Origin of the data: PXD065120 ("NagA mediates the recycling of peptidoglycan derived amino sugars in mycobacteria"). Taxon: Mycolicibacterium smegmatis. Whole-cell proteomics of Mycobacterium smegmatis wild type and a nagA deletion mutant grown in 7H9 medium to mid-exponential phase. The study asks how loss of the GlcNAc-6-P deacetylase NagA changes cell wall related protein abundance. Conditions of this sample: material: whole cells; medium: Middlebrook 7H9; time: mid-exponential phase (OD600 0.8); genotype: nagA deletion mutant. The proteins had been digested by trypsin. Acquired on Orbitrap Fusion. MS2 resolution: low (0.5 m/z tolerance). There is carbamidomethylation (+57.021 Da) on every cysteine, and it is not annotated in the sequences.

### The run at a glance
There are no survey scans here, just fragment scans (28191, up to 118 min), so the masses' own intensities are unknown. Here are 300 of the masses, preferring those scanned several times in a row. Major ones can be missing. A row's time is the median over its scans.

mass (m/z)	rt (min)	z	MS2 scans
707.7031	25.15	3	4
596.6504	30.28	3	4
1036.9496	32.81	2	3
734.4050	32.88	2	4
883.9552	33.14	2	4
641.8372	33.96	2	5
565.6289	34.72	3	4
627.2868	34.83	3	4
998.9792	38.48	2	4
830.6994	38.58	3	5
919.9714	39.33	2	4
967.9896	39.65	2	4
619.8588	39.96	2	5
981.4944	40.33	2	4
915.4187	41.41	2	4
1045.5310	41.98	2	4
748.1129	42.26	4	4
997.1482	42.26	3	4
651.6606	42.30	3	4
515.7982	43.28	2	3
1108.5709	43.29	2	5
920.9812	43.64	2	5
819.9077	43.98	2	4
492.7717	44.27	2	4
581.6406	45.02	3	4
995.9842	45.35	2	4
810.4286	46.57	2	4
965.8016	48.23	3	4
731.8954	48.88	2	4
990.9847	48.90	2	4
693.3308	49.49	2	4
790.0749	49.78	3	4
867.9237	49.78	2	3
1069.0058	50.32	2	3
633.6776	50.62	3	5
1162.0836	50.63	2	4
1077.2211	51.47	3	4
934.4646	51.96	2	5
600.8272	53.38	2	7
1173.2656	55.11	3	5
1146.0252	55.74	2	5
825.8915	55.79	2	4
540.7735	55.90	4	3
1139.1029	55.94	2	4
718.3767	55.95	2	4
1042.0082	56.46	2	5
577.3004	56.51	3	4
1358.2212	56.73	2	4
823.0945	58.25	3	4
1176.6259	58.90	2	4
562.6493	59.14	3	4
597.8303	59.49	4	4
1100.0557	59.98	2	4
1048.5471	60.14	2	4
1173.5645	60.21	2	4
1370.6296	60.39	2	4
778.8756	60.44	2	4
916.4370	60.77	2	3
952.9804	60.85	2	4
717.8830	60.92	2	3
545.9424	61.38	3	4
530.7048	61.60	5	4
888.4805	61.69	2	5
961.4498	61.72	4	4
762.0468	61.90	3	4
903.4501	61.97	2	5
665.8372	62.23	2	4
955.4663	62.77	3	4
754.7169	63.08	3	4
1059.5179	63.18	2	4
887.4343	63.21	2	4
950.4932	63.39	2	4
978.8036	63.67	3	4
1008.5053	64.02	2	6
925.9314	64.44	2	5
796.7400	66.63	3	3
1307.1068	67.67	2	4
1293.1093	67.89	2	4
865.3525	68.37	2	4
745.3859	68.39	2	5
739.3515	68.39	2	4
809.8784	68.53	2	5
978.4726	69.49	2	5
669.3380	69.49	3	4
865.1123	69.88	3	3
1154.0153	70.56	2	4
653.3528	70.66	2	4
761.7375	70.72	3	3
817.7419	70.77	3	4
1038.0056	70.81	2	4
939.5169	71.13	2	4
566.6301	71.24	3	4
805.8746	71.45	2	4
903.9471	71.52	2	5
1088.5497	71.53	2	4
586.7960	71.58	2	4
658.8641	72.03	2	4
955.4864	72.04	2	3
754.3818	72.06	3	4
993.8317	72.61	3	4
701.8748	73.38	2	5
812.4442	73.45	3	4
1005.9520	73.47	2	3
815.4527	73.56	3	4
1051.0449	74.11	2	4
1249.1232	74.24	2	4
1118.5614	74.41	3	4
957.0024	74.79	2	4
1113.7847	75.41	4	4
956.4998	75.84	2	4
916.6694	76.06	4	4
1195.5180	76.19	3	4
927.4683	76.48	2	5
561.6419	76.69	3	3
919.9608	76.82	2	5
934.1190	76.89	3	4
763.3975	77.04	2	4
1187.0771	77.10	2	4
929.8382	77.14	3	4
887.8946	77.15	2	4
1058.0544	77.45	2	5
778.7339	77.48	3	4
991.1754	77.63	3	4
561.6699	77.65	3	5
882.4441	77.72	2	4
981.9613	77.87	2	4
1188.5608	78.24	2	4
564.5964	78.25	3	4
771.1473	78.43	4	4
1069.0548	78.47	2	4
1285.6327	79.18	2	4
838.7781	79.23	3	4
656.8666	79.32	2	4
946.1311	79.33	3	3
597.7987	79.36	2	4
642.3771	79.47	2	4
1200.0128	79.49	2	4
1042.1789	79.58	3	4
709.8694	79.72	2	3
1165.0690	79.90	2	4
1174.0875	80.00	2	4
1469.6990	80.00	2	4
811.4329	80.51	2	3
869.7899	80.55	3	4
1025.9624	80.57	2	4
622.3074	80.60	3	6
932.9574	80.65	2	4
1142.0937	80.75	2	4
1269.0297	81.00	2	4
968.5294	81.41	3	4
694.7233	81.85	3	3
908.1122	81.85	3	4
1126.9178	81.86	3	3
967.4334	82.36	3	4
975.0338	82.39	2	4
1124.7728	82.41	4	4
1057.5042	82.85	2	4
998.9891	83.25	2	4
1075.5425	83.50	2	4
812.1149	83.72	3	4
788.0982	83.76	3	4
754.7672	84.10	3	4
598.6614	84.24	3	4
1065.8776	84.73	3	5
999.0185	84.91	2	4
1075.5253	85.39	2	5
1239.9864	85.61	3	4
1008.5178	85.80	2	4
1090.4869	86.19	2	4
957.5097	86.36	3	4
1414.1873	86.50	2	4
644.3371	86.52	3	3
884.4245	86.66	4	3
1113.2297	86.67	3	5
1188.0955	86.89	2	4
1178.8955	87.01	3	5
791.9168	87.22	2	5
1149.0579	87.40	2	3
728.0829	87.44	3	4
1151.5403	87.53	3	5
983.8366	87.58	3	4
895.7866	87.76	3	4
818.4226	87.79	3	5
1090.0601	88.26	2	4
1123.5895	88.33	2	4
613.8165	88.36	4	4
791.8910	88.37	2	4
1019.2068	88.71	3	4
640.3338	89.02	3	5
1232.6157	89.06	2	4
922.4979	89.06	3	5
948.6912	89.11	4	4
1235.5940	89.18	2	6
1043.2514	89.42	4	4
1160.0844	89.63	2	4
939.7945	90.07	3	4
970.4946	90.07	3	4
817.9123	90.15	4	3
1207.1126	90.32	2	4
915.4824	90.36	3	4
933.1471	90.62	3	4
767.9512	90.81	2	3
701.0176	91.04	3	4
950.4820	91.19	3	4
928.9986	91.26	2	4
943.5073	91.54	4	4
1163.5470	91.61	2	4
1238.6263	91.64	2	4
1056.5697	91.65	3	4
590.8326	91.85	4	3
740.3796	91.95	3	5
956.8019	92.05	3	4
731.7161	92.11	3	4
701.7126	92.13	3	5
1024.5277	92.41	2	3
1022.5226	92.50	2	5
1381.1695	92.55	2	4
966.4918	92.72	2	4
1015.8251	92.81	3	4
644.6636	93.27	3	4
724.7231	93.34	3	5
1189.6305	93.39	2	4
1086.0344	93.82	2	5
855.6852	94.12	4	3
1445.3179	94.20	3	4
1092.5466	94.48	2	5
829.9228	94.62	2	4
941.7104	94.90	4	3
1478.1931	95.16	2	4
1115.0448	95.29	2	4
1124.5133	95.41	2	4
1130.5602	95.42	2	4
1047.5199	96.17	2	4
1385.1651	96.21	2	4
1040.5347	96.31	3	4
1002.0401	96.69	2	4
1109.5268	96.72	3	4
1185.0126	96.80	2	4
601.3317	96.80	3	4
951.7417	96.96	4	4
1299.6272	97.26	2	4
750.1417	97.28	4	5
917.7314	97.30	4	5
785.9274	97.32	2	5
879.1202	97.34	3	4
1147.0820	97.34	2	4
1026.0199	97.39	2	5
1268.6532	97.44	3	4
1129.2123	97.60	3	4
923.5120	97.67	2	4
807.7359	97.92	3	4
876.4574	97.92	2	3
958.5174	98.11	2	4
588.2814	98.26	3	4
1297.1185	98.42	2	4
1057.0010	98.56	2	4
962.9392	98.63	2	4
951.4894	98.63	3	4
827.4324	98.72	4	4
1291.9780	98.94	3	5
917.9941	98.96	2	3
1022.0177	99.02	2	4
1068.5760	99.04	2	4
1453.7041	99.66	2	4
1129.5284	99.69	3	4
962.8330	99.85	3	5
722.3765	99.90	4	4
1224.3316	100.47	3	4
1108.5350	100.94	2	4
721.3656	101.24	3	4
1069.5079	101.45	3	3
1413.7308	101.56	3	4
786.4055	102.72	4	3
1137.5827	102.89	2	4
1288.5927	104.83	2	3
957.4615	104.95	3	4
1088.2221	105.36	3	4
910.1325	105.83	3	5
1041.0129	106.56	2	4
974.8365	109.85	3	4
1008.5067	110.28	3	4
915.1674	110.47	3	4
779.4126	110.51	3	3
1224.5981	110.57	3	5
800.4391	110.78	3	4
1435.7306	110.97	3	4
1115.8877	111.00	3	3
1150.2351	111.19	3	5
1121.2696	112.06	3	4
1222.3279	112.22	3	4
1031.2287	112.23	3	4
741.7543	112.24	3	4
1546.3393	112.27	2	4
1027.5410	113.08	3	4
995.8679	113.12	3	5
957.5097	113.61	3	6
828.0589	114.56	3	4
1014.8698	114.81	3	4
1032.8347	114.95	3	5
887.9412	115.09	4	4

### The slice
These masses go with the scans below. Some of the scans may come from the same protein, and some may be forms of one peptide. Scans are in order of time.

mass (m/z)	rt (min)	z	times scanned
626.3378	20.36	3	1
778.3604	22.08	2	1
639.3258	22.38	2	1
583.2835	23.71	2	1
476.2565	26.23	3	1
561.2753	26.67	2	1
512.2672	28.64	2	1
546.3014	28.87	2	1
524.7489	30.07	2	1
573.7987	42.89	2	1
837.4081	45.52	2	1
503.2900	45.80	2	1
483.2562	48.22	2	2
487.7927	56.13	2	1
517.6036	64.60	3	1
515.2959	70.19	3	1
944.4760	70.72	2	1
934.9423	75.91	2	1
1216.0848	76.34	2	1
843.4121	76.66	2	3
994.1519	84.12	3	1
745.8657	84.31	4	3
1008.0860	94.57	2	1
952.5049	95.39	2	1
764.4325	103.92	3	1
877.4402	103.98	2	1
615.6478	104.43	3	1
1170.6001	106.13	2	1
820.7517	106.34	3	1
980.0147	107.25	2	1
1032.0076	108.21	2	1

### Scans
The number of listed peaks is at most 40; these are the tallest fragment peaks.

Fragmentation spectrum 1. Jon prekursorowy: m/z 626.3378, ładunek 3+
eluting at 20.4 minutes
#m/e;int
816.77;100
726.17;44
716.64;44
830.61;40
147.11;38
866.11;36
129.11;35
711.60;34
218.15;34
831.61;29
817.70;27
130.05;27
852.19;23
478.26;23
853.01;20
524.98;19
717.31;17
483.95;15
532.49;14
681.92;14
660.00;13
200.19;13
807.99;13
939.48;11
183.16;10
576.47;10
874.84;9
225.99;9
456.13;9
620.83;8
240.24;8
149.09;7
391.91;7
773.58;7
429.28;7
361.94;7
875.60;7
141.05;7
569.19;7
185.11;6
Peptide: LADRHEAGGRPTTSPIAK (confidence 99%)
From: Glycine/D-amino acid oxidase (MSMEG_6471, A0R696)
Annotated peaks: 716.64 b14-H2O++, 830.61 b16++, 147.11 y1, 866.11 b17++, 129.11 y1-H2O, 711.60 y14++, 218.15 y2, 717.31 y7, 483.95 b14+++, 532.49 b10++, 681.92 b13++, 200.19 y2-H2O, 456.13 b4, 429.28 y13+++, 361.94 b6++, 569.19 y12-H2O++, 185.11 b2

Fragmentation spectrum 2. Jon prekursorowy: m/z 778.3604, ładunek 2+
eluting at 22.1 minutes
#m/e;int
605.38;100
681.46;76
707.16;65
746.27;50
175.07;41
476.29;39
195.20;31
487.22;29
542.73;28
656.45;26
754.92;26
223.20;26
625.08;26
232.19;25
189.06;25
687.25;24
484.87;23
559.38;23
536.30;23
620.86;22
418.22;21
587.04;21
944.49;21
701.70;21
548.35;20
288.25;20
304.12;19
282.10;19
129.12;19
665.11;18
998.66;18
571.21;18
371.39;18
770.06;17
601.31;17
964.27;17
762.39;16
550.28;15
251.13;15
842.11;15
Peptide: TSVGAGGTYYNNSHK (confidence 90%)
From: Aldehyde dehydrogenase (MSMEG_0889, A0QQV4)
Annotated peaks: 189.06 b2, 288.25 b3, 129.12 y1-H2O, 371.39 y3, 762.39 y6

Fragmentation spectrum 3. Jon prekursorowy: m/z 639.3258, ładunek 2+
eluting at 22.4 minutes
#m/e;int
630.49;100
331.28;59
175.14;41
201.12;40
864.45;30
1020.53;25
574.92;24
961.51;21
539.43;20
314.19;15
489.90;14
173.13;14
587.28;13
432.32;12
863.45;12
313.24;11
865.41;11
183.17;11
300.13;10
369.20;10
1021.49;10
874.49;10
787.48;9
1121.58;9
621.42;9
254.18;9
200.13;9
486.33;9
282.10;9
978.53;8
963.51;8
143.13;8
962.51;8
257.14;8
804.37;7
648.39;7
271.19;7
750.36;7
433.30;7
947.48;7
Peptide: EAVSSSLTGDRR (confidence 99%)
From: Delta-aminolevulinic acid dehydratase (hemB, A0QR20)
Annotated peaks: 630.49 precursor-H2O++, 331.28 y2, 175.14 y1, 201.12 b2, 574.92 y11++, 961.51 y9-NH3, 539.43 y10++, 314.19 y2-NH3, 489.90 y9++, 173.13 a2, 587.28 y5-NH3, 313.24 y2-H2O, 183.17 b2-H2O, 300.13 b3, 369.20 b4-H2O, 874.49 y8-NH3, 787.48 y7-NH3, 486.33 y4-NH3, 282.10 b3-H2O, 978.53 y9, 962.51 y9-NH3 isotope, 947.48 b10

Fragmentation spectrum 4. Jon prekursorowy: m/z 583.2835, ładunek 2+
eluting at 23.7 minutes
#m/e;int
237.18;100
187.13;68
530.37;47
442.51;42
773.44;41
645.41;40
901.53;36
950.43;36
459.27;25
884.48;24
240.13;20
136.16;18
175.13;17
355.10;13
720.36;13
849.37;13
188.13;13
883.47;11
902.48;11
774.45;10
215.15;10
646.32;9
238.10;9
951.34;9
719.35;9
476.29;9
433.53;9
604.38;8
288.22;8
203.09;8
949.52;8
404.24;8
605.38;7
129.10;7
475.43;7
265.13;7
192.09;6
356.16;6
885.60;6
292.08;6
Peptide: TYQQDAGNIR (confidence 99%)
From: Delta-aminolevulinic acid dehydratase (hemB, A0QR20)
Annotated peaks: 237.18 a2, 530.37 y5, 442.51 y8-H2O++, 773.44 y7, 645.41 y6, 901.53 y8, 459.27 y4, 884.48 y8-NH3, 136.16 immonium Y, 175.13 y1, 883.47 y8-H2O, 902.48 y8 isotope, 774.45 y7 isotope, 646.32 y6 isotope, 288.22 y2, 265.13 b2, 885.60 y8-NH3 isotope

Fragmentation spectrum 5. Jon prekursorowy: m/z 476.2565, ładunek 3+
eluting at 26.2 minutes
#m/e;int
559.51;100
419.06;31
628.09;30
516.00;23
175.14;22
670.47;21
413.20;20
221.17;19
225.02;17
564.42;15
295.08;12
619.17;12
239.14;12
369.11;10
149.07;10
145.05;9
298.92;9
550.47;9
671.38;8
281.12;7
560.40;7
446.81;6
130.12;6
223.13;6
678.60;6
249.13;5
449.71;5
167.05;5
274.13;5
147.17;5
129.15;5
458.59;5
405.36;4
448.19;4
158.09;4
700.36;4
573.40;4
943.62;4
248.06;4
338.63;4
Peptide: ATHSGFRPGVLER (confidence 99%)
From: Hydrolase (MSMEG_2913, A0QWE5)
Annotated peaks: 559.51 y10++, 419.06 y11+++ or b8-H2O++, 628.09 y11++, 516.00 y9++, 175.14 y1, 670.47 y6, 619.17 y11-H2O++ or y11-NH3++, 369.11 a4, 145.05 a2, 550.47 y10-H2O++, 671.38 y6 isotope, 678.60 y12++, 158.09 y1-NH3, 573.40 y5

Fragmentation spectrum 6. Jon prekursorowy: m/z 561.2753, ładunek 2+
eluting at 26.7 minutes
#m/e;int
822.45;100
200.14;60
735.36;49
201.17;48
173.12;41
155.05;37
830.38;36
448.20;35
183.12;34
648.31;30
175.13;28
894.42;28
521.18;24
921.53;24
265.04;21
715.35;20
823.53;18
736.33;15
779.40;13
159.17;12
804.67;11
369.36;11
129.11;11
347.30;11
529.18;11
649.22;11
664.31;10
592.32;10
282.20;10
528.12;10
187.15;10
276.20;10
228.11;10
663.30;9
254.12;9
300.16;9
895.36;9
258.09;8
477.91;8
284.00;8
Against scan 3, this peptide measures about 156.10 Da lighter. Recurring here: that scan's b3 and y1. Shifted by that mass: that scan's y9 to 822.45 (y8 here).
Peptide: EAVSSSLTGDR (confidence 99%)
From: Delta-aminolevulinic acid dehydratase (hemB, A0QR20)
Annotated peaks: 822.45 y8, 735.36 y7, 173.12 a2, 448.20 y4, 183.12 b2-H2O, 648.31 y6, 175.13 y1, 921.53 y9, 823.53 y8 isotope, 736.33 y7 isotope, 347.30 y3, 649.22 y6 isotope, 282.20 b3-H2O, 300.16 b3

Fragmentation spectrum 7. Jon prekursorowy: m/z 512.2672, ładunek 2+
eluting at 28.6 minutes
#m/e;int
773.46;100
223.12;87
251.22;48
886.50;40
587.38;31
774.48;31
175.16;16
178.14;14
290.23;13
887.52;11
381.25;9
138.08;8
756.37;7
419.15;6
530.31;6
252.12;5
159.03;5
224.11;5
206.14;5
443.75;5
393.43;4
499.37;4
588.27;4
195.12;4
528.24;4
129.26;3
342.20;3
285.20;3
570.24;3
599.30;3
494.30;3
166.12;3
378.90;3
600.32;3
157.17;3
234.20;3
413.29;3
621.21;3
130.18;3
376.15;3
Peptide: HLWGHFAR (confidence 99%)
From: Aminotransferase class III (MSMEI_1623, I7F950)
Annotated peaks: 773.46 y6, 223.12 a2, 251.22 b2, 886.50 y7, 587.38 y5, 774.48 y6 isotope, 175.16 y1, 887.52 y7 isotope, 756.37 y6-NH3, 530.31 y4, 159.03 immonium W, 443.75 y7++, 588.27 y5 isotope, 570.24 y5-NH3, 494.30 b4, 157.17 y1-H2O, 234.20 b2-NH3

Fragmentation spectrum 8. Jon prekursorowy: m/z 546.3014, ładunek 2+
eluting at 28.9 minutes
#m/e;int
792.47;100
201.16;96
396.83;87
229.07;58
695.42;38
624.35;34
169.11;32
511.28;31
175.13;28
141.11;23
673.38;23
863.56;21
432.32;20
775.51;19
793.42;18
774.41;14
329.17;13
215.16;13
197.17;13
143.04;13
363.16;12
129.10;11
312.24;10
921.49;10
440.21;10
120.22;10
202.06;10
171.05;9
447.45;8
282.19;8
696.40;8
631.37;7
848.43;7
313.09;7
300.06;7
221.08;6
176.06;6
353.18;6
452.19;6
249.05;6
Peptide: DIAPALAQHR (confidence 99%)
From: Hydrolase (MSMEG_2913, A0QWE5)
Annotated peaks: 792.47 y7, 201.16 a2, 396.83 y7++, 229.07 b2, 695.42 y6, 624.35 y5, 511.28 y4, 175.13 y1, 863.56 y8, 432.32 y8++, 775.51 y7-NH3, 793.42 y7 isotope, 774.41 y7-H2O, 312.24 y2, 440.21 y3, 282.19 b3-H2O, 696.40 y6 isotope, 300.06 b3

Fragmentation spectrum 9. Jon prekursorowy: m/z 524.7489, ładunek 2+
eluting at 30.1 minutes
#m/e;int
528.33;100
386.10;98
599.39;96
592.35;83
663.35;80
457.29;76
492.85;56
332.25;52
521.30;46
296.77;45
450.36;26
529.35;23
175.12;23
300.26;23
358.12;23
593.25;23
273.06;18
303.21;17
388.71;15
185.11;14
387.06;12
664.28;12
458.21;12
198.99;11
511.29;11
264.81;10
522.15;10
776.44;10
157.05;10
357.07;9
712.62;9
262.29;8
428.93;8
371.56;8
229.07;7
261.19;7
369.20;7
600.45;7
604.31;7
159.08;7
Peptide: not identified

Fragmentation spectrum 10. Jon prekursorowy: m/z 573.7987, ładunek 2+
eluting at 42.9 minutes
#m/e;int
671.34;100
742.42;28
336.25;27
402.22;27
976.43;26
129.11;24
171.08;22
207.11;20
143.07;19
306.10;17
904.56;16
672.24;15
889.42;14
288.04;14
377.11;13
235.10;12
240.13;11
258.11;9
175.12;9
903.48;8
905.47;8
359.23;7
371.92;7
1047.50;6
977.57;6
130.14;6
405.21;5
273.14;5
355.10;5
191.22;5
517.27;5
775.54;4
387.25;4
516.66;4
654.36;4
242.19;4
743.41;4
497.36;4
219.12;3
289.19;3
Peptide: VASFAPGDLNR (confidence 99%)
From: Aminotransferase class III (MSMEI_1623, I7F950)
Annotated peaks: 671.34 y6, 742.42 y7, 336.25 y6++, 402.22 y3, 976.43 y9, 171.08 b2, 143.07 a2, 672.24 y6 isotope, 889.42 y8, 377.11 a4, 240.13 b3-H2O, 258.11 b3, 175.12 y1, 371.92 y7++, 1047.50 y10, 977.57 y9 isotope, 405.21 b4, 517.27 y4, 387.25 b4-H2O, 654.36 y6-NH3, 743.41 y7 isotope

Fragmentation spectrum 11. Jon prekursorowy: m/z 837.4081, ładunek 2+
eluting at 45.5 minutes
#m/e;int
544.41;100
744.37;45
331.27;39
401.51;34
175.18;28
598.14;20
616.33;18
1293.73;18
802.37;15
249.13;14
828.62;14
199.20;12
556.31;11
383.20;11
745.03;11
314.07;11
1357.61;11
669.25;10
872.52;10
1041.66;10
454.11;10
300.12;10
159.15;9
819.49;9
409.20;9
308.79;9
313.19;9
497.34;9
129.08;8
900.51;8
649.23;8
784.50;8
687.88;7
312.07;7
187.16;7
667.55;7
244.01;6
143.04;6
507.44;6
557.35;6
Peptide: ADLTADGLDADAVDRR (confidence 99%)
From: Bifunctional F420 biosynthesis protein FbiB (fbiB, A0QTG1)
Annotated peaks: 544.41 y10++, 744.37 y14++, 331.27 y2, 401.51 b4, 175.18 y1, 616.33 y5 or a7, 802.37 y7, 828.62 precursor-H2O++, 383.20 b4-H2O, 1357.61 y13-NH3, 872.52 b9, 454.11 b5-H2O, 300.12 b3, 159.15 a2, 313.19 y2-H2O, 900.51 y8-NH3, 784.50 y7-H2O, 687.88 y13++, 187.16 b2

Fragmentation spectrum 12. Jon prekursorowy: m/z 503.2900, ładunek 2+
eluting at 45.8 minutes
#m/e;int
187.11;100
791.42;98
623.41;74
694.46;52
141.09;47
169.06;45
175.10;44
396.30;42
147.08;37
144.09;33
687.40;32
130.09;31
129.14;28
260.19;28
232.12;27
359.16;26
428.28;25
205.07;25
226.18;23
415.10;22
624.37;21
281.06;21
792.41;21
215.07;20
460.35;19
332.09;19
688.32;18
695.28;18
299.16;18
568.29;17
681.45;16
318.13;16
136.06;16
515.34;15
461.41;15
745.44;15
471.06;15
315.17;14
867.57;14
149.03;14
Peptide: TLPAYTALR (confidence 99%)
From: Pyridoxal phosphate homeostasis protein (MSMEI_1986, I7FZA1)
Annotated peaks: 187.11 a2, 791.42 y7, 623.41 y5, 694.46 y6, 175.10 y1, 396.30 y7++, 359.16 y3, 624.37 y5 isotope, 792.41 y7 isotope, 215.07 b2, 460.35 y4, 695.28 y6 isotope, 136.06 immonium Y

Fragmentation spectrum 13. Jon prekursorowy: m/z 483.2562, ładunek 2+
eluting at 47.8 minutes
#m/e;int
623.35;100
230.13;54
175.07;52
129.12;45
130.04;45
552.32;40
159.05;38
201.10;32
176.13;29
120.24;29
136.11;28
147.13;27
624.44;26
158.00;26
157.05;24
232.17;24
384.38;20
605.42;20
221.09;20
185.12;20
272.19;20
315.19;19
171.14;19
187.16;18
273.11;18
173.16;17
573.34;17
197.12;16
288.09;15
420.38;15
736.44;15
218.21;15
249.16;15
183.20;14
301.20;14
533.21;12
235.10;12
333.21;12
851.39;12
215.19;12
Peptide: GGDIATYLR (confidence 99%)
From: RecBCD enzyme subunit RecB (recB, A0QS29)
Annotated peaks: 623.35 y5, 230.13 b3, 175.07 y1, 552.32 y4, 136.11 immonium Y, 624.44 y5 isotope, 158.00 y1-NH3, 157.05 y1-H2O, 605.42 y5-H2O, 288.09 y2, 736.44 y6, 851.39 y7

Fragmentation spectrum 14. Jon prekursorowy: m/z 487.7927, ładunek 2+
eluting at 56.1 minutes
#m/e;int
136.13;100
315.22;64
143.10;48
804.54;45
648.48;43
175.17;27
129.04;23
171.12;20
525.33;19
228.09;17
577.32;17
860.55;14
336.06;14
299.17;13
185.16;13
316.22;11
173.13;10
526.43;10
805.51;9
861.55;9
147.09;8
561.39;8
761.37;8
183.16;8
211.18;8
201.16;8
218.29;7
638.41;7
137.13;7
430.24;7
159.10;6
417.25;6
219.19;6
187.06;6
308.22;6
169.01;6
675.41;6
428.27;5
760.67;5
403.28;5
Peptide: AVGVAFAIAR (confidence 99%)
From: Transketolase, central region (MSMEG_2467, A0QV69)
Annotated peaks: 143.10 a2, 804.54 y8, 648.48 y6, 175.17 y1, 171.12 b2, 228.09 b3, 577.32 y5, 299.17 a4, 805.51 y8 isotope, 211.18 b3-NH3, 430.24 y4

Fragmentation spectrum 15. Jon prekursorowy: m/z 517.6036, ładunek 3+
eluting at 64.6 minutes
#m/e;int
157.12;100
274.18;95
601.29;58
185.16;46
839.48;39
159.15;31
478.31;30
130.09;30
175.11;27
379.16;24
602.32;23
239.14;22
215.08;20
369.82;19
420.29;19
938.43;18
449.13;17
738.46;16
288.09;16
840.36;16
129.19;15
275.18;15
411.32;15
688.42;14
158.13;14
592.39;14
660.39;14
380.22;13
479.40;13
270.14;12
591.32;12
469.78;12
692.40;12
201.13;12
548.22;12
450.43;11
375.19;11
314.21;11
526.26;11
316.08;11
Peptide: ALEWLVTHPDDVR (confidence 99%)
From: Homoserine O-acetyltransferase (metXA, A0QSZ0)
Annotated peaks: 157.12 a2 or y1-H2O, 274.18 y2, 601.29 y5, 185.16 b2, 839.48 y7, 159.15 immonium W, 175.11 y1, 602.32 y5 isotope, 369.82 y6++, 420.29 y7++, 938.43 y8, 738.46 y6, 840.36 y7 isotope, 411.32 y7-H2O++, 469.78 y8++, 314.21 b3, 526.26 y9++

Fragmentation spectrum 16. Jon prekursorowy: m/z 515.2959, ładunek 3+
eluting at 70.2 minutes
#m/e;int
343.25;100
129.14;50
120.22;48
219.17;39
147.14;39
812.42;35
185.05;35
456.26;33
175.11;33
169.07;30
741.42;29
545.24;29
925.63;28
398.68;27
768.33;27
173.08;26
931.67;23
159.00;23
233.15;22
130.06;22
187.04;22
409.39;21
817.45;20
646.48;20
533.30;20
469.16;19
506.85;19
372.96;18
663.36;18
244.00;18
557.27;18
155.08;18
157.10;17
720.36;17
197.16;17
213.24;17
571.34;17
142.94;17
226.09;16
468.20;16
Peptide: VFEDKLAGIDIPVK (confidence 99%)
From: Hydrolase (MSMEG_2913, A0QWE5)
Annotated peaks: 343.25 y3, 129.14 y1-H2O, 120.22 immonium F, 219.17 a2, 147.14 y1, 812.42 y8, 456.26 y4, 741.42 y7, 545.24 b10++, 925.63 y9, 571.34 y5

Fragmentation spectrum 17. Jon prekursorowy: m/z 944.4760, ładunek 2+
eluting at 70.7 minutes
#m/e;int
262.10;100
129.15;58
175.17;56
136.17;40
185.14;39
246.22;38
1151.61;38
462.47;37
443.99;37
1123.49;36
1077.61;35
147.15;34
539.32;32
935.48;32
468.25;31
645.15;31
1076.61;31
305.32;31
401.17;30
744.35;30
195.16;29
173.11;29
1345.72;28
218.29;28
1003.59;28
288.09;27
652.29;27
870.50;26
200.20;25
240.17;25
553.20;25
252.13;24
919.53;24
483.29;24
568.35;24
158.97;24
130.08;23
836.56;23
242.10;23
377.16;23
Peptide: DGLDAAGHTDVAILAYSAK (confidence 99%)
From: Delta-aminolevulinic acid dehydratase (hemB, A0QR20)
Annotated peaks: 129.15 y1-H2O, 136.17 immonium Y, 1151.61 y11, 1123.49 b12, 147.15 y1, 539.32 y5, 468.25 y4, 645.15 y12++, 305.32 y3, 401.17 b4, 744.35 y15++, 173.11 b2, 1345.72 y13, 218.29 y2, 288.09 y3-NH3, 652.29 y6, 200.20 y2-H2O, 836.56 y8

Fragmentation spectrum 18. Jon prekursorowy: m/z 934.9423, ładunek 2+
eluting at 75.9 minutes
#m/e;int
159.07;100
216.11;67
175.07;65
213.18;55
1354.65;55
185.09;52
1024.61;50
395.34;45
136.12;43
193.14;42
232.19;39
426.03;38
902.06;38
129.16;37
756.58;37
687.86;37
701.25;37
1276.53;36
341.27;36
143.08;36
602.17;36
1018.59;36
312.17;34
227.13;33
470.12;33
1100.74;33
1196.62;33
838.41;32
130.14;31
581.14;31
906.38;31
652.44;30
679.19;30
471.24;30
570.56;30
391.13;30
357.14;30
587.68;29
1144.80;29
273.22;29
Peptide: TNWLGTGDGTLTAADYGR (confidence 99%)
From: RecBCD enzyme subunit RecB (recB, A0QS29)
Annotated peaks: 159.07 immonium W, 216.11 b2, 175.07 y1, 1354.65 y14, 1024.61 y10, 395.34 y3, 136.12 immonium Y, 232.19 y2, 1196.62 y12, 581.14 y5, 652.44 y6, 570.56 y11++

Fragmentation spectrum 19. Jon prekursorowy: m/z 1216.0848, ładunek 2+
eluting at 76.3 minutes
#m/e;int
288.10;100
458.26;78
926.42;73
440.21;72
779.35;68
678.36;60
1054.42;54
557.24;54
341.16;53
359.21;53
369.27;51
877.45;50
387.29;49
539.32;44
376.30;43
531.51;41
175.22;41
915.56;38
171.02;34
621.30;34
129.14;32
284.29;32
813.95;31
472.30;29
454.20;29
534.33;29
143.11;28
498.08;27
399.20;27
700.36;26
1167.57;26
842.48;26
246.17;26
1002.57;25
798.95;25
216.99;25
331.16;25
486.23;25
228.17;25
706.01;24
Peptide: AVSEAVIDNSDYIQFTGSSATGAK (confidence 99%)
From: Aldehyde dehydrogenase (MSMEG_0889, A0QQV4)
Annotated peaks: 458.26 b5, 926.42 y10, 440.21 b5-H2O, 779.35 y9, 678.36 y8, 1054.42 y11, 557.24 b6, 359.21 a4 or y4-NH3, 369.27 b4-H2O, 387.29 b4, 539.32 b6-H2O, 376.30 y4, 171.02 b2, 621.30 y7, 129.14 y1-H2O, 534.33 y6, 143.11 a2, 1167.57 y12

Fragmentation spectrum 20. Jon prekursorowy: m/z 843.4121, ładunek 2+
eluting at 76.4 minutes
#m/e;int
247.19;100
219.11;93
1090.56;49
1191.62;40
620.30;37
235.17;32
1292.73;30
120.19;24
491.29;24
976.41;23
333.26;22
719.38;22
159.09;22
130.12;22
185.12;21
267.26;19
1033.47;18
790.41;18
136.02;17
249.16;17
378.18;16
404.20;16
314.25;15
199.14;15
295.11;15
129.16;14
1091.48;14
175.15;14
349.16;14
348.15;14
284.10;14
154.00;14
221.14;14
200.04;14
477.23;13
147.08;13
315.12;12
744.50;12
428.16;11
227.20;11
Peptide: VFFTTGGGEAVESAWK (confidence 99%)
From: Aminotransferase class III (MSMEI_1623, I7F950)
Annotated peaks: 247.19 b2, 219.11 a2, 1090.56 y11, 1191.62 y12, 620.30 y5, 1292.73 y13, 120.19 immonium F, 491.29 y4, 976.41 y9, 333.26 y2, 719.38 y6, 159.09 immonium W, 130.12 y1-NH3, 1033.47 y10, 790.41 y7, 404.20 y3, 129.16 y1-H2O, 1091.48 y11 isotope, 477.23 b4-H2O, 147.08 y1

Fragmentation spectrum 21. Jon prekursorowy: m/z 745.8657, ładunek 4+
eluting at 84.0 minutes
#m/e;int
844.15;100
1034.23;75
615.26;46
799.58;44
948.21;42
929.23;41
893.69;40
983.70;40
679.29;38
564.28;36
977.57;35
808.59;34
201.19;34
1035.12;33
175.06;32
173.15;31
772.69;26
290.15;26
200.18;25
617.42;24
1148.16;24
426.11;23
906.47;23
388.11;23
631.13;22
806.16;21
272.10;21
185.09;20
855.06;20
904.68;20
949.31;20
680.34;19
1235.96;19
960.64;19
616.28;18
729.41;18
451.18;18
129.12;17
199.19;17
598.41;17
Peptide: TVFGHGYTFGGHPVSAAVAM[Oxidation]ANLDIFER (confidence 99%)
From: Aminotransferase class III (MSMEI_1623, I7F950)
Annotated peaks: 844.15 b17++ or b25+++, 799.58 b16-H2O++, 929.23 y17++ or b19++, 893.69 b18++, 679.29 y5, 564.28 y4, 977.57 y8, 808.59 b16++, 201.19 b2, 175.06 y1, 173.15 a2, 772.69 b15++, 906.47 y7, 631.13 b12++, 272.10 b5++, 680.34 y5 isotope, 960.64 y27+++, 729.41 b14++, 451.18 y3, 598.41 y10++

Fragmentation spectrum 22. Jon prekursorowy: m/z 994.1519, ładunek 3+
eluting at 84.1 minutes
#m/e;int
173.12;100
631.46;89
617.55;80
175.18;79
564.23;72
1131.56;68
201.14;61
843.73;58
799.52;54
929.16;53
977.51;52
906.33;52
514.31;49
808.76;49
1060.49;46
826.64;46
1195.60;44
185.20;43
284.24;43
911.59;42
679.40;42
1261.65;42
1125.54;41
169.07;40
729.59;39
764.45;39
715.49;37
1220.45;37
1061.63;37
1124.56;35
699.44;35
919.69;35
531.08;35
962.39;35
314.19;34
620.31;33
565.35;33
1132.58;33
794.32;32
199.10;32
Same neutral mass as scan 21, in a different charge state and at about the same time. Recurring here: scan 21's b2, b12++, b14++, b16++, y1, y4, y5 and y8.
Peptide: TVFGHGYTFGGHPVSAAVAM[Oxidation]ANLDIFER (confidence 99%)
From: Aminotransferase class III (MSMEI_1623, I7F950)
Annotated peaks: 173.12 a2, 631.46 b12++, 175.18 y1, 564.23 y4, 201.14 b2, 929.16 y17++ or b19++, 977.51 y8, 808.76 b16++, 1195.60 y10, 679.40 y5, 1261.65 b12, 729.59 b14++, 1220.45 y23++, 1124.56 y9 or b11, 565.35 y4 isotope

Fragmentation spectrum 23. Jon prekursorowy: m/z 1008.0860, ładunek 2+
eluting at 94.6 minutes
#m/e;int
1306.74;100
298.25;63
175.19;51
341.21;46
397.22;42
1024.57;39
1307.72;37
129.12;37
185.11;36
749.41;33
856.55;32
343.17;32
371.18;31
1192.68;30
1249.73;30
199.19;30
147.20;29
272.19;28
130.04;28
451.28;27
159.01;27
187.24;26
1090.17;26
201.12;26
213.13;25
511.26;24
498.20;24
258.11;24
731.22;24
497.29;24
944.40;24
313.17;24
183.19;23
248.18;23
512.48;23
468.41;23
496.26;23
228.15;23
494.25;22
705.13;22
Peptide: ALLVVNVGGPAPAPETLGALR (confidence 99%)
From: Zinc finger CGNR domain-containing protein (MSMEG_3613, A0QYC8)
Annotated peaks: 1306.74 y14, 298.25 b3, 175.19 y1, 341.21 y3-H2O, 397.22 b4, 1024.57 y10, 1307.72 y14 isotope, 185.11 b2, 749.41 b8-NH3, 856.55 y8, 1192.68 y12, 1249.73 y13, 511.26 y5-H2O, 468.41 a5, 496.26 b5

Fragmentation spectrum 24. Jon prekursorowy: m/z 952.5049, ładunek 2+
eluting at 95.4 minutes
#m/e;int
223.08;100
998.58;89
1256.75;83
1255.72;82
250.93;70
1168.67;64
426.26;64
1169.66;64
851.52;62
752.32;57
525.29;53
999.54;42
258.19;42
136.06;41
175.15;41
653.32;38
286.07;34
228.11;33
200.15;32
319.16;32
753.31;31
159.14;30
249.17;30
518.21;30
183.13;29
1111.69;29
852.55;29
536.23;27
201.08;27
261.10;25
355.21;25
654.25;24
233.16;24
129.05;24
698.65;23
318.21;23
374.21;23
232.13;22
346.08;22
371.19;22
Peptide: SYIDGLSGLFVVQVGHGR (confidence 99%)
From: Aminotransferase class III (MSMEI_1623, I7F950)
Annotated peaks: 223.08 a2, 998.58 y9, 1255.72 y12, 1168.67 y11, 426.26 y4, 851.52 y8, 752.32 y7, 525.29 y5, 999.54 y9 isotope, 136.06 immonium Y, 175.15 y1, 653.32 y6, 753.31 y7 isotope, 518.21 b5-H2O, 1111.69 y10, 852.55 y8 isotope, 536.23 b5, 233.16 b2-H2O, 232.13 y2, 346.08 b3-H2O

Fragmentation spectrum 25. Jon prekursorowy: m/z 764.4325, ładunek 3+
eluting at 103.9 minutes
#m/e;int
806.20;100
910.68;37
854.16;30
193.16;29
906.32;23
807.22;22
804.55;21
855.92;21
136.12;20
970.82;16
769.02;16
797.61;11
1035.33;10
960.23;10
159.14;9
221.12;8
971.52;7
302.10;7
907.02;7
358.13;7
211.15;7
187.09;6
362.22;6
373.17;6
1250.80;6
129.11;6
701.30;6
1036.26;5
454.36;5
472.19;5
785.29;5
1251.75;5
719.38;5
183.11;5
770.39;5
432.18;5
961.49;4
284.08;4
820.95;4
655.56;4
Peptide: GEDAVLVAVQAALAGRPGVLTGAR (confidence 90%)
From: Decaprenylphosphoryl-5-phosphoribose phosphatase (MSMEG_6402, A0R627)
Annotated peaks: 910.68 y19++, 854.16 y18++, 804.55 y17++, 769.02 y16++, 960.23 y20++, 159.14 a2, 302.10 b3, 187.09 b2, 373.17 b4, 472.19 b5, 719.38 y15++, 770.39 y8, 284.08 b3-H2O

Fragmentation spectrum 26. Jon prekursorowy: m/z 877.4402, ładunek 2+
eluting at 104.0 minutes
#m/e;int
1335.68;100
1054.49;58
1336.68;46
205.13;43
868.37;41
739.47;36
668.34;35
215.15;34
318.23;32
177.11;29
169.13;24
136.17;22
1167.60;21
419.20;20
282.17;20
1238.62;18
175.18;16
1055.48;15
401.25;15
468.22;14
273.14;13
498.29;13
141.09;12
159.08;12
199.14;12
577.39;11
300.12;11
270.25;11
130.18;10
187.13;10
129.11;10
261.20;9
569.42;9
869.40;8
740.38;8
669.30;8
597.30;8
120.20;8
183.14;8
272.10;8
Peptide: GFLTPALWEAGLYCR (confidence 99%)
From: Aminotransferase class III (MSMEI_1623, I7F950)
Annotated peaks: 1335.68 y11, 1054.49 y8, 1336.68 y11 isotope, 205.13 b2, 739.47 y6, 668.34 y5, 318.23 b3, 177.11 a2, 136.17 immonium Y, 1167.60 y9, 419.20 b4, 1238.62 y10, 175.18 y1, 1055.48 y8 isotope, 401.25 b4-H2O, 498.29 b5-H2O or y3, 159.08 immonium W, 300.12 b3-H2O, 187.13 b2-H2O, 569.42 b6-H2O, 740.38 y6 isotope, 669.30 y5 isotope, 120.20 immonium F

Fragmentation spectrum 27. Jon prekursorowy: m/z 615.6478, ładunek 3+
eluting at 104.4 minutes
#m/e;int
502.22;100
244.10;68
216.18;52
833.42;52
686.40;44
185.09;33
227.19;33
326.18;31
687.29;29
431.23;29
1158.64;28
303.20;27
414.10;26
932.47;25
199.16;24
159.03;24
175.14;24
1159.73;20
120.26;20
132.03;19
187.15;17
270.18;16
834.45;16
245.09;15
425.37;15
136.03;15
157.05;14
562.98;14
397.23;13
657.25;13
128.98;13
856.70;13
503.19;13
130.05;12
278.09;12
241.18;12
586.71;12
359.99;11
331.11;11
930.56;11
Peptide: GWLDSGAPEVFALAQGAR (confidence 99%)
From: Aldehyde dehydrogenase (MSMEG_0889, A0QQV4)
Annotated peaks: 502.22 y5, 244.10 b2, 216.18 a2 or y4++, 833.42 y8, 686.40 y7, 431.23 y4, 1158.64 y11, 303.20 y3, 932.47 y9, 159.03 immonium W, 175.14 y1, 1159.73 y11 isotope, 834.45 y8 isotope, 157.05 y1-H2O, 503.19 y5 isotope

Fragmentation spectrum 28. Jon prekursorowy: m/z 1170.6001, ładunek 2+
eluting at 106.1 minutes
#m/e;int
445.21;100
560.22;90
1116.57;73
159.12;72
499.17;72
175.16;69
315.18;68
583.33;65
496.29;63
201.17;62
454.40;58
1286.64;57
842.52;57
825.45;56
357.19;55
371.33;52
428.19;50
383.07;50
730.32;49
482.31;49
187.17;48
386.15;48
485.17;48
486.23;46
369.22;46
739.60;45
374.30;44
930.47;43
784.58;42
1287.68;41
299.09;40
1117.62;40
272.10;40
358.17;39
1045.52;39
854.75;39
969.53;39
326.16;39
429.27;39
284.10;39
Peptide: ALNEAVDEVIAVADAEGIDAGAVK (confidence 99%)
From: Glycine/D-amino acid oxidase (MSMEG_6471, A0R696)
Annotated peaks: 445.21 y5, 560.22 y6, 1116.57 y12, 499.17 b5, 1286.64 y14, 428.19 b4, 730.32 y8, 374.30 y4, 930.47 y10, 1287.68 y14 isotope, 299.09 b3, 1117.62 y12 isotope, 1045.52 y11

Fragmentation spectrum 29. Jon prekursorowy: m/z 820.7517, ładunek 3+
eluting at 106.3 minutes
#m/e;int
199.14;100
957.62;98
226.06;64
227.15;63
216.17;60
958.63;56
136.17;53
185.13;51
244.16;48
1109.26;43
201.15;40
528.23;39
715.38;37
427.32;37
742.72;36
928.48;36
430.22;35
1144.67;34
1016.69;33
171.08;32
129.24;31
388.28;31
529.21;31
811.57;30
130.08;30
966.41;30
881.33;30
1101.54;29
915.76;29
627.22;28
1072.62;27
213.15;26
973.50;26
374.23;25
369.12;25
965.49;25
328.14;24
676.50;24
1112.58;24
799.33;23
Peptide: NEWTVAYLLEELAGRPDDGLAK (confidence 90%)
From: Isoflavone reductase (MSMEG_3384, A0QXQ2)
Annotated peaks: 226.06 b2-H2O, 216.17 a2, 136.17 immonium Y, 244.16 b2, 1109.26 y20++, 715.38 y7, 742.72 y14++, 928.48 y9, 430.22 b3, 388.28 y4, 915.76 y17++, 1072.62 b9-H2O, 965.49 y18++, 1112.58 y11, 799.33 y15++

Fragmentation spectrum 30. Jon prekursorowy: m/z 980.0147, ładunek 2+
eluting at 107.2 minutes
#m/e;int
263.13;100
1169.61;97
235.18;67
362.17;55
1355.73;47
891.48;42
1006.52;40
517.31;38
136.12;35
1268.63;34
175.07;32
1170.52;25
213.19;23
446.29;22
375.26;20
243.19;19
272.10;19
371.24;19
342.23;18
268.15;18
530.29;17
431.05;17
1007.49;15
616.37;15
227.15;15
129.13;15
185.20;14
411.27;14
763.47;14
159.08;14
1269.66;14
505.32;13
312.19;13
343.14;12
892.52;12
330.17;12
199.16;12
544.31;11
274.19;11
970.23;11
Peptide: VYVLESVYDQFVAATVR (confidence 99%)
From: Aldehyde dehydrogenase (MSMEG_0889, A0QQV4)
Annotated peaks: 263.13 b2, 1169.61 y10, 235.18 a2, 362.17 b3, 1355.73 y12, 891.48 y8, 1006.52 y9, 517.31 y5, 136.12 immonium Y, 1268.63 y11, 175.07 y1, 1170.52 y10 isotope, 446.29 y4, 375.26 y3, 1007.49 y9 isotope, 616.37 y6, 763.47 y7, 1269.66 y11 isotope, 892.52 y8 isotope, 274.19 y2

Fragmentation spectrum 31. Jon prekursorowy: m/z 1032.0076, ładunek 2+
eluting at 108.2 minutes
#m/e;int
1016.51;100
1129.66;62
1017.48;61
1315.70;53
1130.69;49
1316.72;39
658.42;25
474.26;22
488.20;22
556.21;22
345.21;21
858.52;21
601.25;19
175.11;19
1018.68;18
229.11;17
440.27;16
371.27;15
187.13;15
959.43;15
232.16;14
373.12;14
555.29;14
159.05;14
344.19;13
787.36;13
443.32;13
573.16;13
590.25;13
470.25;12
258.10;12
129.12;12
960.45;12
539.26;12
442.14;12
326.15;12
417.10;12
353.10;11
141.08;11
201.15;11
Peptide: AGEDDLFWLGTAEAIELGR (confidence 99%)
From: Bifunctional F420 biosynthesis protein FbiB (fbiB, A0QTG1)
Annotated peaks: 1016.51 y10, 1129.66 y11, 1017.48 y10 isotope, 1315.70 y12, 1130.69 y11 isotope, 1316.72 y12 isotope, 658.42 y6, 474.26 y4, 488.20 b5, 345.21 y3, 858.52 y8, 601.25 b6, 175.11 y1, 959.43 y9, 232.16 y2, 373.12 b4, 159.05 immonium W, 787.36 y7, 573.16 a6, 470.25 b5-H2O, 258.10 b3, 129.12 b2

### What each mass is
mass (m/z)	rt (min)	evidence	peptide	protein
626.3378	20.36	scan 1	LADRHEAGGRPTTSPIAK	Glycine/D-amino acid oxidase (A0R696)
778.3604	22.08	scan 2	TSVGAGGTYYNNSHK	Aldehyde dehydrogenase (A0QQV4)
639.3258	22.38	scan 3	EAVSSSLTGDRR	hemB
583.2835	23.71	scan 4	TYQQDAGNIR	hemB
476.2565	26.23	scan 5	ATHSGFRPGVLER	Hydrolase (A0QWE5)
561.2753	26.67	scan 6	EAVSSSLTGDR	hemB
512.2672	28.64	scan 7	HLWGHFAR	Aminotransferase class III (I7F950)
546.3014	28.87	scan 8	DIAPALAQHR	Hydrolase (A0QWE5)
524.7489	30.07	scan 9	unknown	-
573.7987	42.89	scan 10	VASFAPGDLNR	Aminotransferase class III (I7F950)
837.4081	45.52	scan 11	ADLTADGLDADAVDRR	fbiB
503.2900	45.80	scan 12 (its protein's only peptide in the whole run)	TLPAYTALR	Pyridoxal phosphate homeostasis protein (I7FZA1) (rests on one peptide)
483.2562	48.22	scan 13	GGDIATYLR	recB
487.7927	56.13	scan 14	AVGVAFAIAR	Transketolase, central region (A0QV69)
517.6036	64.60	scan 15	ALEWLVTHPDDVR	metXA
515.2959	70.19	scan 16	VFEDKLAGIDIPVK	Hydrolase (A0QWE5)
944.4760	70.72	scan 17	DGLDAAGHTDVAILAYSAK	hemB
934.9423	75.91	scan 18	TNWLGTGDGTLTAADYGR	recB
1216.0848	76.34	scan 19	AVSEAVIDNSDYIQFTGSSATGAK	Aldehyde dehydrogenase (A0QQV4)
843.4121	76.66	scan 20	VFFTTGGGEAVESAWK	Aminotransferase class III (I7F950)
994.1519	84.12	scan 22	TVFGHGYTFGGHPVSAAVAM[Oxidation]ANLDIFER	Aminotransferase class III (I7F950)
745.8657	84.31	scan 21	TVFGHGYTFGGHPVSAAVAM[Oxidation]ANLDIFER	Aminotransferase class III (I7F950)
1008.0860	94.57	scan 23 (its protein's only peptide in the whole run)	ALLVVNVGGPAPAPETLGALR	Zinc finger CGNR domain-containing protein (A0QYC8) (rests on one peptide)
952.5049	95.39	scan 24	SYIDGLSGLFVVQVGHGR	Aminotransferase class III (I7F950)
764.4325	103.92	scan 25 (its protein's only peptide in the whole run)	GEDAVLVAVQAALAGRPGVLTGAR	MSMEG_6402 (rests on one peptide)
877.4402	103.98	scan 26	GFLTPALWEAGLYCR	Aminotransferase class III (I7F950)
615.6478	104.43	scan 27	GWLDSGAPEVFALAQGAR	Aldehyde dehydrogenase (A0QQV4)
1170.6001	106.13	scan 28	ALNEAVDEVIAVADAEGIDAGAVK	Glycine/D-amino acid oxidase (A0R696)
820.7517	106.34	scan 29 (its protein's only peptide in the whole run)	NEWTVAYLLEELAGRPDDGLAK	Isoflavone reductase (A0QXQ2) (rests on one peptide)
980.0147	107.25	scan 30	VYVLESVYDQFVAATVR	Aldehyde dehydrogenase (A0QQV4)
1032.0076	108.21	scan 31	AGEDDLFWLGTAEAIELGR	fbiB

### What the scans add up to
- Scans 1 and 28: 2 peptides of Glycine/D-amino acid oxidase (MSMEG_6471, A0R696). These scans cover residues 124-147 and 452-469 of its 479 residues.
- Scans 2, 19, 27 and 30: 4 peptides of Aldehyde dehydrogenase (MSMEG_0889, A0QQV4). These scans cover residues 188-229, 284-300 and 473-487 of its 509 residues.
- Scans 3, 4, 6 and 17: 4 peptides of Delta-aminolevulinic acid dehydratase (hemB, A0QR20). These scans cover residues 181-199 and 210-231 of its 326 residues.
- Scans 5, 8 and 16: 3 peptides of Hydrolase (MSMEG_2913, A0QWE5). These scans cover residues 50-59, 172-184 and 212-225 of its 287 residues.
- Scans 7, 10, 20, 21, 22, 24 and 26: 6 peptides of Aminotransferase class III (MSMEI_1623, I7F950). These scans cover residues 25-32, 57-74, 108-134, 322-349 and 411-425 of its 465 residues.
- Scans 11 and 31: 2 peptides of Bifunctional F420 biosynthesis protein FbiB (fbiB, A0QTG1). These scans cover residues 238-256 and 322-337 of its 454 residues.
- Scans 13 and 18: 2 peptides of RecBCD enzyme subunit RecB (recB, A0QS29). These scans cover residues 297-305 and 978-995 of its 1083 residues.